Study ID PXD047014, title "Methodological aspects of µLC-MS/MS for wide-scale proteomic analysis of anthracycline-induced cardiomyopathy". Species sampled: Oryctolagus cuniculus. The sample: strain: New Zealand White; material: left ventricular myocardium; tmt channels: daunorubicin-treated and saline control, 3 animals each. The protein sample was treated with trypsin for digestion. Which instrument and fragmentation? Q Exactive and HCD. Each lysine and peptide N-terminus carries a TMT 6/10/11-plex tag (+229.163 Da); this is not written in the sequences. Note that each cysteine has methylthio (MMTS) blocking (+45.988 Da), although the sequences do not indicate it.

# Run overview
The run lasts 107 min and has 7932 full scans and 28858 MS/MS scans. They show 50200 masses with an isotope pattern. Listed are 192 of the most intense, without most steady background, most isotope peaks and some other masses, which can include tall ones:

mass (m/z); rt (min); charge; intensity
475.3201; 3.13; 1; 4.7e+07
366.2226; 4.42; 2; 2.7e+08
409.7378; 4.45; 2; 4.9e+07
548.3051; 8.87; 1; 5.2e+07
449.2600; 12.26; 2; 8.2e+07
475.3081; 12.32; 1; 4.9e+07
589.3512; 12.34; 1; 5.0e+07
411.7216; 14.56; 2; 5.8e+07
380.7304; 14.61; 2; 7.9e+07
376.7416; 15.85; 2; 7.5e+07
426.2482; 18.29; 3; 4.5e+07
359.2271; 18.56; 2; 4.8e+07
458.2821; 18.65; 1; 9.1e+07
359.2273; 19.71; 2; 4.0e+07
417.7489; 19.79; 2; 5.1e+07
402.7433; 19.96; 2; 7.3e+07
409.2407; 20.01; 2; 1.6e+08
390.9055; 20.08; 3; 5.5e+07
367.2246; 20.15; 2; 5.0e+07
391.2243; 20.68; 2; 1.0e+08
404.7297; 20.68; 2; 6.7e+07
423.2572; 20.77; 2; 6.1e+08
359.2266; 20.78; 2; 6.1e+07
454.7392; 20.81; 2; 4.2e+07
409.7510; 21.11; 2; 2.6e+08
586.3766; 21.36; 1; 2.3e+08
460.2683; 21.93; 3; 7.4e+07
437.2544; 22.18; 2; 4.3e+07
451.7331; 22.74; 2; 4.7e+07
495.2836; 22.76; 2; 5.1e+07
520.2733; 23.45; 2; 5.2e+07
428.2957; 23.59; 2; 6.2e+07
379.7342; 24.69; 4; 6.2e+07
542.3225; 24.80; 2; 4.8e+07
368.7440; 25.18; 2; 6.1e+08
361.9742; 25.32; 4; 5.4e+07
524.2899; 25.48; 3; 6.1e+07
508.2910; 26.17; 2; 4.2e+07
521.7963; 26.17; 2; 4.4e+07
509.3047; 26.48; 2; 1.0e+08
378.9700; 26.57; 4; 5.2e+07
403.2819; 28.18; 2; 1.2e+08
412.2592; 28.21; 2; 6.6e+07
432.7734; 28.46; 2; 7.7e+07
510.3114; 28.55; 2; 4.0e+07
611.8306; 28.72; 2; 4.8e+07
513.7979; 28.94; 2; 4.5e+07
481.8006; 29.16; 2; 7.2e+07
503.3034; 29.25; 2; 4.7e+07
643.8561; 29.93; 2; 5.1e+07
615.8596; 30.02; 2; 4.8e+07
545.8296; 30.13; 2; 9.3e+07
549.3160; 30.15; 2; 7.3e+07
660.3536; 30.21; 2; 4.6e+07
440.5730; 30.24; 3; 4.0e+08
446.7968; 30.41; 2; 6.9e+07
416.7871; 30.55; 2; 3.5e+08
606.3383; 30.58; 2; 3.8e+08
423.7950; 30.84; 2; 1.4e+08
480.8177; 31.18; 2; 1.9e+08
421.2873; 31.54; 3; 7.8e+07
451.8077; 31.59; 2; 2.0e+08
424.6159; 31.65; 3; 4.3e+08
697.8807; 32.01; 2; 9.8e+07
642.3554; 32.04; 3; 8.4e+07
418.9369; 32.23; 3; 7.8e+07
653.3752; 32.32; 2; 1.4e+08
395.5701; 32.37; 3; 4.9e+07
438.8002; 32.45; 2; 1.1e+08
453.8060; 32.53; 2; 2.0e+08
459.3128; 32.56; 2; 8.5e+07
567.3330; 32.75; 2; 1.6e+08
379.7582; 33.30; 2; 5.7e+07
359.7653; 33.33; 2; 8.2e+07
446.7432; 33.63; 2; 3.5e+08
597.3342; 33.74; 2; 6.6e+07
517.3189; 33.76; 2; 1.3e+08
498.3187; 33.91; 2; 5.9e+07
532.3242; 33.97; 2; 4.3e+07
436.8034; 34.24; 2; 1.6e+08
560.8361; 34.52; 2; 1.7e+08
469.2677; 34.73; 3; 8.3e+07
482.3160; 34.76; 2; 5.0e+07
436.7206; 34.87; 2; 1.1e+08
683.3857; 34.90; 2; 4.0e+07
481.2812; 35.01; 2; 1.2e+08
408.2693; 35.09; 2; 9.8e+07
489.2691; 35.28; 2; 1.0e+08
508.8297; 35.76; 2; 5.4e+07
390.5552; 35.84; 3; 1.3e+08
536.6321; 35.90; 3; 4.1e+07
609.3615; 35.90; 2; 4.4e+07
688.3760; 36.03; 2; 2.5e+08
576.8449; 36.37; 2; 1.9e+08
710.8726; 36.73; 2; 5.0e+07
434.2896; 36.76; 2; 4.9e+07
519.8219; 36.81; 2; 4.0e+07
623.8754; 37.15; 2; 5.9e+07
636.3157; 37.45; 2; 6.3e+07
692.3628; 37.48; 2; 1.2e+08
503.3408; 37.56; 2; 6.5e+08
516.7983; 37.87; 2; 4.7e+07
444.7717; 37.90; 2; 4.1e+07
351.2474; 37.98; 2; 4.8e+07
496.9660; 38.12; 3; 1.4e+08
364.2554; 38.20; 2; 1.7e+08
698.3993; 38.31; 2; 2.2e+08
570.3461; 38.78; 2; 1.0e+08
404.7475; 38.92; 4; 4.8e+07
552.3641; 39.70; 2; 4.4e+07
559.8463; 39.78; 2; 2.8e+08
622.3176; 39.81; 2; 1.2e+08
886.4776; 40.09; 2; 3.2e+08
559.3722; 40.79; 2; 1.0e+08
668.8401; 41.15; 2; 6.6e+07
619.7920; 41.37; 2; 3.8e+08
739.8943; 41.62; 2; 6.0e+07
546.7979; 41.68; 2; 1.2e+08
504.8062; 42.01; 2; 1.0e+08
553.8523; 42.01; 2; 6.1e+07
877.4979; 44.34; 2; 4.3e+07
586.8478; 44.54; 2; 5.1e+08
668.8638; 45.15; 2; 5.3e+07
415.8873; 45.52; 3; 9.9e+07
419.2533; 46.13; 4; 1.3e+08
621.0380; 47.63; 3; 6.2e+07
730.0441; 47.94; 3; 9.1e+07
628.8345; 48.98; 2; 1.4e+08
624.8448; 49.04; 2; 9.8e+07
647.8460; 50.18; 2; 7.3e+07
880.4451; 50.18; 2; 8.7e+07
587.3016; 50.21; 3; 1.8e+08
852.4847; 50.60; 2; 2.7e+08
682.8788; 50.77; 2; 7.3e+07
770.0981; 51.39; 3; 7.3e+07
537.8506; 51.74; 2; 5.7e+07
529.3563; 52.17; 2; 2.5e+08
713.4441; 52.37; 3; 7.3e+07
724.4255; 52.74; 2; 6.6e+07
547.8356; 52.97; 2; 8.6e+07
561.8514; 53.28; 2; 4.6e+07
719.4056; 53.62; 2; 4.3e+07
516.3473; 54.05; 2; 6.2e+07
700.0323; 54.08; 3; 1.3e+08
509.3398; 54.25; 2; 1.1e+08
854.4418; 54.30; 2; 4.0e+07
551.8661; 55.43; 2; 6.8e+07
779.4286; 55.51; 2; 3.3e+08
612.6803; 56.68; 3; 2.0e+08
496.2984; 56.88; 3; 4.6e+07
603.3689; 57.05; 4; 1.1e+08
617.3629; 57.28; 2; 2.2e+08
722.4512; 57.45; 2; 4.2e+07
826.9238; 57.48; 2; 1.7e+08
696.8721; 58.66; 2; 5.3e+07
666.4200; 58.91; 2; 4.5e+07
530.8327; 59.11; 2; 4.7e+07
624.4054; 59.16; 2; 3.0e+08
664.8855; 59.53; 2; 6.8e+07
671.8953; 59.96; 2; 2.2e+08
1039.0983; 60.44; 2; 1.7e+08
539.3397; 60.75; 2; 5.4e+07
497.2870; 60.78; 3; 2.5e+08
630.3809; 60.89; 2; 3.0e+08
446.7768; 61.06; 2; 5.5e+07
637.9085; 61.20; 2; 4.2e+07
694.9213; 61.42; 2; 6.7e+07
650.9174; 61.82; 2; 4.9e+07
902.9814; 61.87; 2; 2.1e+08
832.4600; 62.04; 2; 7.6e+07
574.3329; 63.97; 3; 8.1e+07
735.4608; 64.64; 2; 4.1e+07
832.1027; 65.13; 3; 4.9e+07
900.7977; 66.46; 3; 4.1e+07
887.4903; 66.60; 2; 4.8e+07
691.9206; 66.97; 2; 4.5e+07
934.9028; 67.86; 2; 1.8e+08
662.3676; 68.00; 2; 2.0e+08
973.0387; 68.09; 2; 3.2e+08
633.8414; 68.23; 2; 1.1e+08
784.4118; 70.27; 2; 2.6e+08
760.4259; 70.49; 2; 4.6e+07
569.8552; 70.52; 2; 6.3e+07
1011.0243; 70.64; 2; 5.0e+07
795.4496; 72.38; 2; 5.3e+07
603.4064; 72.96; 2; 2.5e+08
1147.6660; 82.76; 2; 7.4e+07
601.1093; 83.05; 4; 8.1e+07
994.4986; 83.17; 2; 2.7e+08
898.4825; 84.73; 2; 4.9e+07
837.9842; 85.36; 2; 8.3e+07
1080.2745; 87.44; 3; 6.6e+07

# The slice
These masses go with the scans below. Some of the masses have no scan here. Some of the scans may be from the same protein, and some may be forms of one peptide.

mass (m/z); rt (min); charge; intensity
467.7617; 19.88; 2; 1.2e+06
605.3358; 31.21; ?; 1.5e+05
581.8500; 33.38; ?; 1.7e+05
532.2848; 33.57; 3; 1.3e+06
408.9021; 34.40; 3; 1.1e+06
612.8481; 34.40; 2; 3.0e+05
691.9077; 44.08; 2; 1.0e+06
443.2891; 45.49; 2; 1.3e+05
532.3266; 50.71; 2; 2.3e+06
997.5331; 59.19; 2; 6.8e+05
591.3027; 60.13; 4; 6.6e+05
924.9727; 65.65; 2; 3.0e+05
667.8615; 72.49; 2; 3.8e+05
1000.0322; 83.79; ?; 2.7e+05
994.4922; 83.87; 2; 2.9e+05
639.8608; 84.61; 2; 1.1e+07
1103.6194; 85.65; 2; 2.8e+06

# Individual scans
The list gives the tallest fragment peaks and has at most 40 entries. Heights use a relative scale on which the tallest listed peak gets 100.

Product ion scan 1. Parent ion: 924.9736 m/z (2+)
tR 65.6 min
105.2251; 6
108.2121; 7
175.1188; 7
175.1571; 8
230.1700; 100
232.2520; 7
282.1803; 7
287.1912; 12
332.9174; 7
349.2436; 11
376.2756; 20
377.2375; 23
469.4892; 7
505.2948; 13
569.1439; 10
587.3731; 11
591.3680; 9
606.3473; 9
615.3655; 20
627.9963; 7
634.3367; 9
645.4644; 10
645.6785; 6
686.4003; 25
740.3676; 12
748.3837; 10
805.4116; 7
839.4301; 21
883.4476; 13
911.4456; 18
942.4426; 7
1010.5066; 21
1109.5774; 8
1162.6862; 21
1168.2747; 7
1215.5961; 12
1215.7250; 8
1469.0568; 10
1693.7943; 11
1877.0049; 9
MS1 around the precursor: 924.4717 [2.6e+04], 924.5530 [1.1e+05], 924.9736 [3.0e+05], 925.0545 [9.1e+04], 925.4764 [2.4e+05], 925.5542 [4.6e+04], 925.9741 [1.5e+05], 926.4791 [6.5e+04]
Ion assignments:
  230.17 cleaved tag
  349.24 a1
  376.28 y1
  377.24 b1
  505.29 b2
  591.37 y3
  606.35 a3
  634.34 b3
  740.37 y4
  748.38 b5
  839.43 y5
  883.45 a6
  911.45 b6
  1010.51 b7
  1109.58 b8
  1215.60 y9
Suggested sequence: FQEGGYVVCNTK [0.99]

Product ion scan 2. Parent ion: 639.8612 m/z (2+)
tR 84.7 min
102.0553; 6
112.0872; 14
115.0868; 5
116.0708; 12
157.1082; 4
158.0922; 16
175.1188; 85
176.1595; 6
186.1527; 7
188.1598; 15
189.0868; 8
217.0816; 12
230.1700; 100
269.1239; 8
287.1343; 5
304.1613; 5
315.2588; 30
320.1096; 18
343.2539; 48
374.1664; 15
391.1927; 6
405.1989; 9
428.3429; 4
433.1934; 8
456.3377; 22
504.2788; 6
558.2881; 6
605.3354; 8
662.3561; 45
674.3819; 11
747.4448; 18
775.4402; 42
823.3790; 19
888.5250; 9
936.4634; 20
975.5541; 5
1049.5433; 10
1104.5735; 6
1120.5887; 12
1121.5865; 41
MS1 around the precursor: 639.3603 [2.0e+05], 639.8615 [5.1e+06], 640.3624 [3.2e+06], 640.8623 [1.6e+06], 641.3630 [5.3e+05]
Ion assignments:
  102.06 immonium E
  112.09 immonium R-NH3
  157.11 y1-H2O
  158.09 y1-NH3
  175.12 y1
  189.09 int. SE-CO
  217.08 int. SE
  230.17 cleaved tag
  287.13 y2-NH3
  304.16 y2
  315.26 a1
  320.11 int. LCG
  343.25 b1
  374.17 y3-NH3
  391.19 y3
  428.34 a2
  433.19 int. LCGL
  456.34 b2
  504.28 y4
  605.34 b3
  662.36 b4
  674.38 y6
  747.44 a5
  775.44 b5
  823.38 y7
  888.53 b6
  936.46 y8
  975.55 b7
Suggested sequence: LLCGLLSER [0.99]

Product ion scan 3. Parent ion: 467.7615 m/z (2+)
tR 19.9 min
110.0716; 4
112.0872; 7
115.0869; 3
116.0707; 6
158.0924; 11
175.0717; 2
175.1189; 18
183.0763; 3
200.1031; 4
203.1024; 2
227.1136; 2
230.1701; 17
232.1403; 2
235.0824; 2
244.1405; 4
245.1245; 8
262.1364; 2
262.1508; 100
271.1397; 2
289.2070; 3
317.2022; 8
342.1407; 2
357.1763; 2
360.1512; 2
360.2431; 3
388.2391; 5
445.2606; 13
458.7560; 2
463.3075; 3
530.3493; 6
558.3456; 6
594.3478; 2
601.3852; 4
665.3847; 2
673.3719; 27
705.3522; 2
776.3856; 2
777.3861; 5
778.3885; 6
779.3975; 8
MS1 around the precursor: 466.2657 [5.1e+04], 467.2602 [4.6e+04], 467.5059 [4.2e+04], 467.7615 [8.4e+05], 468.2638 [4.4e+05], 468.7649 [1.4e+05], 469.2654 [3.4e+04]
Ion assignments:
  112.09 immonium R-NH3
  158.09 y1-NH3
  175.12 y1
  230.17 cleaved tag
  244.14 y2-H2O
  245.12 y2-NH3
  262.15 y2
  289.21 a1
  317.20 b1
  357.18 int. AGLD
  360.15 y3-NH3
  360.24 a2
  388.24 b2
  445.26 b3
  458.76 prec-H2O^2
  530.35 a4
  558.35 b4
  673.37 b5
Suggested sequence: SAGLDSR [0.90]

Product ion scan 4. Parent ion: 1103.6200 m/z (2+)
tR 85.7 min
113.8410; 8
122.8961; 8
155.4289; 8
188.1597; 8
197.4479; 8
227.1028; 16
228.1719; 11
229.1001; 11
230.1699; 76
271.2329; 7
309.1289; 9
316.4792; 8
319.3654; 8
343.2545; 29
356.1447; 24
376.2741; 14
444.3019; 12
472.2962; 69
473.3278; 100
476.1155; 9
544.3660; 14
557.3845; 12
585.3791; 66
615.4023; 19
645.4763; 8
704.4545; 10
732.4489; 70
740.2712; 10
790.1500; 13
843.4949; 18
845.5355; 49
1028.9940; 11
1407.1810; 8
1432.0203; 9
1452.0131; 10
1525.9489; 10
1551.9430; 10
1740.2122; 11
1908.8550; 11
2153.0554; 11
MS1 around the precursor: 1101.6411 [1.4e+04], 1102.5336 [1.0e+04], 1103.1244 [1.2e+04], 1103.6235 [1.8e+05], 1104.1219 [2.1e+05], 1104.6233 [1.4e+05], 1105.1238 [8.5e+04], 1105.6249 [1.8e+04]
Ion assignments:
  227.10 int. PE
  229.10 int. PM
  230.17 cleaved tag
  343.25 b1
  356.14 int. PEE
  376.27 y1
  444.30 a2
  472.30 b2
  473.33 y2
  544.37 y3
  557.38 a3
  585.38 b3
  615.40 y4
  704.45 a4
  732.45 b4
  843.49 y6
  845.54 b5
Suggested sequence: LELFLPEEYPMAAPK [0.99]

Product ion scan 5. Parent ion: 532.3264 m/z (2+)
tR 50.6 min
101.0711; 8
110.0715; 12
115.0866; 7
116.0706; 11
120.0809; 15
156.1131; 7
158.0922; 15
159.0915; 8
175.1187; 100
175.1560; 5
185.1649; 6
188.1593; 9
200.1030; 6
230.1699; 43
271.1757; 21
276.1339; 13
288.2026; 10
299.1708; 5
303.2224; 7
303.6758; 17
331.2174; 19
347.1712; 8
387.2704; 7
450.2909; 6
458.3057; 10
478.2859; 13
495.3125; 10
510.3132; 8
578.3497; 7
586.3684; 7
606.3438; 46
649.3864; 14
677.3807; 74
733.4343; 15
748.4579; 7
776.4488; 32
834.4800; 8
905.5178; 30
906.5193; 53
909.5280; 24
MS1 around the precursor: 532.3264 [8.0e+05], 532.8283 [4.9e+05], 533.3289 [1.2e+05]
Ion assignments:
  101.07 immonium Q
  120.08 immonium F
  158.09 y1-NH3
  175.12 y1
  200.10 int. QA
  230.17 cleaved tag
  271.18 y2-NH3
  276.13 int. FQ
  288.20 y2
  299.17 int. QAV
  303.22 a1
  331.22 b1
  347.17 int. FQA
  387.27 y3
  450.29 a2
  458.31 y4
  478.29 b2
  578.35 a3
  586.37 y5
  606.34 b3
  649.39 a4
  677.38 b4
  733.43 y6
  748.46 a5
  776.45 b5
Suggested sequence: TFQAVIR [0.99]

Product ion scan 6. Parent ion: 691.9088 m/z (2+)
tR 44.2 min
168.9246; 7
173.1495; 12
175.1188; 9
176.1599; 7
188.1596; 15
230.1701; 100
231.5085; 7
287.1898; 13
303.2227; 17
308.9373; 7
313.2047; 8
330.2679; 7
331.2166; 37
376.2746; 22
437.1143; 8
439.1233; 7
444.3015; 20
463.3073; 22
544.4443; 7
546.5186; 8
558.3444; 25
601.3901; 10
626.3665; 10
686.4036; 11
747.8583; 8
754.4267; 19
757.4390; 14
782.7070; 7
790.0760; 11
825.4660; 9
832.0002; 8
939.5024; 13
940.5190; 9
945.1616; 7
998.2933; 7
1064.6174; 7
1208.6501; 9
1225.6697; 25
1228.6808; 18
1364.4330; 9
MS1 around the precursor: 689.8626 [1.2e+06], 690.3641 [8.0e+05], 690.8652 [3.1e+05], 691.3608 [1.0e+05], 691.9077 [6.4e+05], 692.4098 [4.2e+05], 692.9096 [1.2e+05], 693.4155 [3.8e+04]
Ion assignments:
  230.17 cleaved tag
  303.22 a1
  331.22 b1
  376.27 y1
  444.30 b2
  463.31 y2
  558.34 b3
  626.37 y3
  686.40 b5
  754.43 y5
  757.44 b6
  825.47 y6
  939.50 y7
Suggested sequence: TLNAGAYSK [0.99]

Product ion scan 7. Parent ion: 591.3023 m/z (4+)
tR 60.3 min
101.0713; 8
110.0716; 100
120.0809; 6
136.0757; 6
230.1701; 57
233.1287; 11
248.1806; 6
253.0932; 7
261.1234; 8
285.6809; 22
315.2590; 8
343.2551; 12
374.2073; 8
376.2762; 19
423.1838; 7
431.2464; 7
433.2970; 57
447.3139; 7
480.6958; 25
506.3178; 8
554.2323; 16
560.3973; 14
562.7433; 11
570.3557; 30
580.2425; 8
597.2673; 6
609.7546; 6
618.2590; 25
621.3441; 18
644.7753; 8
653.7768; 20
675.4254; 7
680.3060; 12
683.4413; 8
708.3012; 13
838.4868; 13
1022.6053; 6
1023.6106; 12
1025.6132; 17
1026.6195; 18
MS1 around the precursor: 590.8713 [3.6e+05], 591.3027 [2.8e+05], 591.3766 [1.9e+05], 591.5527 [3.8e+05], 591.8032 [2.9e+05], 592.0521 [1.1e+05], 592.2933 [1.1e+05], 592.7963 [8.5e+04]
Ion assignments:
  101.07 immonium Q
  110.07 immonium H
  120.08 immonium F
  136.08 immonium Y
  230.17 cleaved tag
  233.13 int. PY-CO
  253.09 int. HD
  261.12 int. PY
  285.68 y3^2
  374.21 int. PYL
  376.28 y1
  423.18 b5^2
  431.25 b2
  433.30 y2
  480.70 b6^2
  554.23 b7^2
  570.36 y3
  580.24 b3
  618.26 b8^2
  644.78 b9-H2O^2
  653.78 b9^2
  680.31 a4
  683.44 y4
  708.30 b4
Suggested sequence: SNCQHDFQAPYLLHGK [0.99]

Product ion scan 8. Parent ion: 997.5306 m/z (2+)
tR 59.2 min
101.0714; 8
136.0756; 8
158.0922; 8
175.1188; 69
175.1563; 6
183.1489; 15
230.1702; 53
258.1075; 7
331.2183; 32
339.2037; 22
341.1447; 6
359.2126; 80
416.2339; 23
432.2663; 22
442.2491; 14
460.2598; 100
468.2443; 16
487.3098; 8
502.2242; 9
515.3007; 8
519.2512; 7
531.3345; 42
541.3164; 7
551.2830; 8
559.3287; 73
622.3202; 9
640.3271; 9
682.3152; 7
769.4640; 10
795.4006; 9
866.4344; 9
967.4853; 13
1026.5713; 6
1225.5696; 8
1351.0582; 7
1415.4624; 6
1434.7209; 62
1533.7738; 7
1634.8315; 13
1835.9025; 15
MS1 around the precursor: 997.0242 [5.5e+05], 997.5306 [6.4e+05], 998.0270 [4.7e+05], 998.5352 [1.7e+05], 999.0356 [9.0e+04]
Ion assignments:
  101.07 immonium Q
  136.08 immonium Y
  158.09 y1-NH3
  175.12 y1
  230.17 cleaved tag
  258.11 int. QE
  331.22 a1
  339.20 int. PLQ
  359.21 b1
  432.27 a2
  442.25 b2-H2O
  460.26 b2
  468.24 int. PLQE
  502.22 y4-NH3
  519.25 y4
  531.33 a3
  541.32 b3-H2O
  559.33 b3
  640.33 int. PLQETA
  682.32 y5
  769.46 b5
  795.40 y6
  866.43 y7
  967.49 y8
  1026.57 b7
  1434.72 y12
  1634.83 y14
Suggested sequence: ETVPLQETALYTQDR with an M+1 precursor [0.99]

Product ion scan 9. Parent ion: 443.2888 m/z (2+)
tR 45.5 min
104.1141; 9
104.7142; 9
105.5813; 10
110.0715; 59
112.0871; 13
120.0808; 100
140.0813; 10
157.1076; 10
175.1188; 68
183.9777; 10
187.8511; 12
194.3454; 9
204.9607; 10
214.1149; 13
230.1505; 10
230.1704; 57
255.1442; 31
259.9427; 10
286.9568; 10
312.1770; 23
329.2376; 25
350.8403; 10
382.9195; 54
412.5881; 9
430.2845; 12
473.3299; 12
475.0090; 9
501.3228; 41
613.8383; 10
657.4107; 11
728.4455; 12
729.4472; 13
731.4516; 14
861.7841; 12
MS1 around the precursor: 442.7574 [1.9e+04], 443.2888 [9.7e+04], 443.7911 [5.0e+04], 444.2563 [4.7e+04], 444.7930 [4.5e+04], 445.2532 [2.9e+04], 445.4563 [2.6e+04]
Ion assignments: none
Suggested sequence: unidentified

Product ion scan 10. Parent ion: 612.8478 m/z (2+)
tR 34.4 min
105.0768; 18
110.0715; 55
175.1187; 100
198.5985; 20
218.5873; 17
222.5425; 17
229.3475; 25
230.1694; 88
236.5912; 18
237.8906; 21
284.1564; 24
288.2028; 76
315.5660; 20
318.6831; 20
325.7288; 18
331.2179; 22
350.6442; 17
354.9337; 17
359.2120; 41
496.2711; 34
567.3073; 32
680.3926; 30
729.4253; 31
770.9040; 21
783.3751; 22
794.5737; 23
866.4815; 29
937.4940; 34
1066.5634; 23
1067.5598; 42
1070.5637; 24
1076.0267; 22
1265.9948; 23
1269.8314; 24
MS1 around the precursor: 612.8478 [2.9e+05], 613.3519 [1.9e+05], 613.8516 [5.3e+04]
Ion assignments:
  110.07 immonium H
  175.12 y1
  230.17 cleaved tag
  288.20 y2
  331.22 a1
  359.21 b1
  496.27 b2
  567.31 b3
  680.39 b4
  729.43 y6
  866.48 y7
  937.49 b6
Suggested sequence: EHALQELR [0.99]

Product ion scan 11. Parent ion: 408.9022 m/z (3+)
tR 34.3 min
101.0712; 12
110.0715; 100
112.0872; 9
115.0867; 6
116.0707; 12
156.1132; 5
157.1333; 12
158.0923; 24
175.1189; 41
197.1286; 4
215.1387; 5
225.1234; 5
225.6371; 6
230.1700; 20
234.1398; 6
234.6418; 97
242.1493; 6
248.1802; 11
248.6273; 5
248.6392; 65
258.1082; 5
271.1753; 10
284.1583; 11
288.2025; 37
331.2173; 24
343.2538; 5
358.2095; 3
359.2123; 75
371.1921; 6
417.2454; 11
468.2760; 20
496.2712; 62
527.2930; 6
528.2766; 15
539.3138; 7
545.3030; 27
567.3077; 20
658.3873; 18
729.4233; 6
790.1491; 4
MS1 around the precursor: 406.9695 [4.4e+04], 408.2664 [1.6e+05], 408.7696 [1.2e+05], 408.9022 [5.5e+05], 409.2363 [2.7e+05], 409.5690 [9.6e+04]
The same neutral mass as scan 10, in a different charge state and at about the same time. The peaks in common include that scan's b1, b2, b3, y1, y2 and y6.
Ion assignments:
  101.07 immonium Q
  110.07 immonium H
  112.09 immonium R-NH3
  158.09 y1-NH3
  175.12 y1
  230.17 cleaved tag
  242.15 int. LQ
  248.64 b2^2
  258.11 int. QE
  271.18 y2-NH3
  284.16 b3^2
  288.20 y2
  331.22 a1
  359.21 b1
  371.19 int. LQE
  417.25 y3
  468.28 a2
  496.27 b2
  527.29 y4-H2O
  528.28 y4-NH3
  539.31 a3
  545.30 y4
  567.31 b3
  658.39 y5
  729.42 y6
Suggested sequence: EHALQELR [0.99]

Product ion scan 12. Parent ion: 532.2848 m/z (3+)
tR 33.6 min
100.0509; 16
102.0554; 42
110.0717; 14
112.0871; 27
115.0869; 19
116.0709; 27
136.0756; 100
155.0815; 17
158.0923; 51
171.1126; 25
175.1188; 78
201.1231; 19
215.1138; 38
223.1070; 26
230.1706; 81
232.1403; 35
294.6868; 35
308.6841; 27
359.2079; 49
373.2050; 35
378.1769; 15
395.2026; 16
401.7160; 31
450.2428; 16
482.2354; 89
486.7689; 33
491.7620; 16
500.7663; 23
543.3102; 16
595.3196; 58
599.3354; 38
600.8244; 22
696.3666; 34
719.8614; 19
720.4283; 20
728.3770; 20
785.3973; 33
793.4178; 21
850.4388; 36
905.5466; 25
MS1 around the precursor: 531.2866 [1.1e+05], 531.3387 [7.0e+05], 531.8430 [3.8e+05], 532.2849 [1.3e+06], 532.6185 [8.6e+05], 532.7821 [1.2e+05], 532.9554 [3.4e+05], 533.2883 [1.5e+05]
Ion assignments:
  102.06 immonium E
  112.09 immonium R-NH3
  136.08 immonium Y
  155.08 int. GP
  158.09 y1-NH3
  175.12 y1
  201.12 int. LS
  215.11 y2-NH3
  230.17 cleaved tag
  232.14 y2
  308.68 b3^2
  373.21 b4^2
  378.18 y3-NH3
  395.20 y3
  401.72 b5^2
  450.24 b6^2
  482.24 y4
  491.76 b7-H2O^2
  500.77 b7^2
  595.32 y5
  599.34 b3-NH3
  600.82 b9^2
  696.37 y6
  728.38 b4-NH3
  785.40 b5-NH3
  793.42 y7
  850.44 y8
Suggested sequence: RTEEGPTLSYGR [0.99]

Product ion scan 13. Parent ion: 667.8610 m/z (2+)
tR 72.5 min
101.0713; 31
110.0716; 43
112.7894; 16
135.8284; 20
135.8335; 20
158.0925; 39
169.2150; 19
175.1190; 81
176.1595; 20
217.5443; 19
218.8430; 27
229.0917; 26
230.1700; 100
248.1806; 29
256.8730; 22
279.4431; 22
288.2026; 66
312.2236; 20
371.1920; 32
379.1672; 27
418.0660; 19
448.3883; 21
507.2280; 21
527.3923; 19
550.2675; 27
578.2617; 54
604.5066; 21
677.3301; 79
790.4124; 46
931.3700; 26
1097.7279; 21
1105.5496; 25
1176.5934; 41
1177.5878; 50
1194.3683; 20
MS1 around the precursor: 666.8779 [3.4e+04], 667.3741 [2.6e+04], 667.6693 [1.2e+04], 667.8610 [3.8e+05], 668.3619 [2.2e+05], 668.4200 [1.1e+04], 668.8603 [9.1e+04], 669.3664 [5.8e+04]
Ion assignments:
  101.07 immonium Q
  158.09 y1-NH3
  175.12 y1
  230.17 cleaved tag
  288.20 y2
  371.19 int. IQE
  379.17 b1
  507.23 b2
  550.27 a3
  578.26 b3
  677.33 b4
  790.41 b5
Suggested sequence: CQAVIQELR [0.50] / CQAVLQELR [0.50]
Leucine and isoleucine cannot be told apart here.

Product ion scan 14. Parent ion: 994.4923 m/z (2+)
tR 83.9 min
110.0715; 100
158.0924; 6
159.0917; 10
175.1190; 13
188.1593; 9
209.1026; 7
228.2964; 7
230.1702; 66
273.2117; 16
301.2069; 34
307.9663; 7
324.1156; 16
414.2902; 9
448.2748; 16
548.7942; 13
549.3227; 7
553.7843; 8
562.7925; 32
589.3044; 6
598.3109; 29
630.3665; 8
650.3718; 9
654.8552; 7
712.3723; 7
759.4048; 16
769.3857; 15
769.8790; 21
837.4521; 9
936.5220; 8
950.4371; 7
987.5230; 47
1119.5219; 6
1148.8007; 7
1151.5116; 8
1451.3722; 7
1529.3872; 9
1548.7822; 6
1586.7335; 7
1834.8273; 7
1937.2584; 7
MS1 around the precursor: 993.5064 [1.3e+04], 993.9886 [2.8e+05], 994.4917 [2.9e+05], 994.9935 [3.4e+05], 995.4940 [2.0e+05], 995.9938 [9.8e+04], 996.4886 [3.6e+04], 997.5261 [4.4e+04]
Ion assignments:
  158.09 y1-NH3
  159.09 immonium W
  175.12 y1
  230.17 cleaved tag
  273.21 a1
  301.21 b1
  324.12 y2
  448.27 b2
  549.32 b3
  650.37 b4
  1151.51 y10
Suggested sequence: AFTTWVTNAAIEECR with an M+1 precursor [0.95]

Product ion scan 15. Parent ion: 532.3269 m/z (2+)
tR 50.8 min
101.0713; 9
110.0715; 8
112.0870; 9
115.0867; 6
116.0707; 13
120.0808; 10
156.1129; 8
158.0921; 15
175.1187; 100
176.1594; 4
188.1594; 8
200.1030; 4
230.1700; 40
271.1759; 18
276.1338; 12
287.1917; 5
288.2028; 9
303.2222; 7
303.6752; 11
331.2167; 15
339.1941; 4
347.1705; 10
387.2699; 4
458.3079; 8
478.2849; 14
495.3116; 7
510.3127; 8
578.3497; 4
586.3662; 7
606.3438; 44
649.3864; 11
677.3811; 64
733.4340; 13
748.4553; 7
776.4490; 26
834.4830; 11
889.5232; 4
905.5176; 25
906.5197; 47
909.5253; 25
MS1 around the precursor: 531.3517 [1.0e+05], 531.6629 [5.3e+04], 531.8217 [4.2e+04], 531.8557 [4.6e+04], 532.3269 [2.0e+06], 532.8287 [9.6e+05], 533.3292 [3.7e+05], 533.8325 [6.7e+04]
Same precursor as scan 5 and at about the same time. Shared peaks include that scan's b4, b5, y1, y2, y3, y4, y5 and y6.
Ion assignments:
  101.07 immonium Q
  112.09 immonium R-NH3
  120.08 immonium F
  158.09 y1-NH3
  175.12 y1
  200.10 int. QA
  230.17 cleaved tag
  271.18 y2-NH3
  276.13 int. FQ
  288.20 y2
  303.22 a1
  331.22 b1
  347.17 int. FQA
  387.27 y3
  458.31 y4
  478.28 b2
  578.35 a3
  586.37 y5
  606.34 b3
  649.39 a4
  677.38 b4
  733.43 y6
  748.46 a5
  776.45 b5
Suggested sequence: TFQAVIR [0.99]

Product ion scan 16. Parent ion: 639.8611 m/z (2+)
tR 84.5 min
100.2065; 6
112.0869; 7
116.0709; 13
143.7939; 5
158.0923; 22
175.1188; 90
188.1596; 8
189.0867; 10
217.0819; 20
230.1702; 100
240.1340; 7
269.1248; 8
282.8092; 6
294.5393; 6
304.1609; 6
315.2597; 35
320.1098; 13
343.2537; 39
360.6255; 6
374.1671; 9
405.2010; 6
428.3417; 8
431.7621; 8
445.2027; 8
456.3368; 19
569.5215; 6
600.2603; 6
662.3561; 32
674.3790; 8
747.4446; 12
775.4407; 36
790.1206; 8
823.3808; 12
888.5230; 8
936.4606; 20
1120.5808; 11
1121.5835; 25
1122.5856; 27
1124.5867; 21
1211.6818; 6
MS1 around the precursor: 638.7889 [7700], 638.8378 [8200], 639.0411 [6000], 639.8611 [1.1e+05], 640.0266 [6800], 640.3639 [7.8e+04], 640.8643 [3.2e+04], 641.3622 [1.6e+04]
The same precursor as scan 2 and at about the same time. Recurring here: scan 2's b4, b5, b6, y1, y2, y6, y7 and y8.
Ion assignments:
  112.09 immonium R-NH3
  158.09 y1-NH3
  175.12 y1
  189.09 int. SE-CO
  217.08 int. SE
  230.17 cleaved tag
  304.16 y2
  315.26 a1
  320.11 int. LCG
  343.25 b1
  374.17 y3-NH3
  428.34 a2
  456.34 b2
  662.36 b4
  674.38 y6
  747.44 a5
  775.44 b5
  823.38 y7
  888.52 b6
  936.46 y8
Suggested sequence: LLCGLLSER [0.99]

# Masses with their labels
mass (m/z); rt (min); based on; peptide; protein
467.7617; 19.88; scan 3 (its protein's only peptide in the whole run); SAGLDSR; TOR1AIP2 (rests on one peptide)
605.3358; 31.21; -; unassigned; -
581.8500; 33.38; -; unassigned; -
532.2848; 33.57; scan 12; RTEEGPTLSYGR; MATR3
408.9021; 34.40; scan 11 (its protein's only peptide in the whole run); EHALQELR; HSPA12B (rests on one peptide)
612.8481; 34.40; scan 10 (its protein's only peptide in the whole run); EHALQELR; HSPA12B (rests on one peptide)
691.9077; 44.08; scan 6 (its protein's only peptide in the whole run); TLNAGAYSK; PPT1 (rests on one peptide)
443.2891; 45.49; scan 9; unassigned; -
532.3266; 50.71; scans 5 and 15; TFQAVIR; ACO1
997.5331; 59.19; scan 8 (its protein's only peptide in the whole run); ETVPLQETALYTQDR with an M+1 precursor; PPT1 (rests on one peptide)
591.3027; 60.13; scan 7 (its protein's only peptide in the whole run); SNCQHDFQAPYLLHGK; MICOS10 (rests on one peptide)
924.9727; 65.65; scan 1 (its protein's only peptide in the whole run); FQEGGYVVCNTK; Galectin (A0A5F9CV04) (rests on one peptide)
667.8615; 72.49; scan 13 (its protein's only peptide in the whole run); CQAVIQELR (I or L uncertain); CMC4 (rests on one peptide)
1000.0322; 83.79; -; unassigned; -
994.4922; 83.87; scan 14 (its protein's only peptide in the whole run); AFTTWVTNAAIEECR with an M+1 precursor; ACOX1 (rests on one peptide)
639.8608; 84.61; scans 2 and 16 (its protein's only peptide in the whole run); LLCGLLSER; MIF (rests on one peptide)
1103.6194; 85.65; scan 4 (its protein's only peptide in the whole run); LELFLPEEYPMAAPK; Ubiquitin-conjugating enzyme E2 N (G1T107) (rests on one peptide)

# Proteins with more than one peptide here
- Scans 6 and 8: 2 peptides of Palmitoyl-protein thioesterase 1 (PPT1, G1T437). These scans cover residues 166-174 and 254-268 of its 306 residues.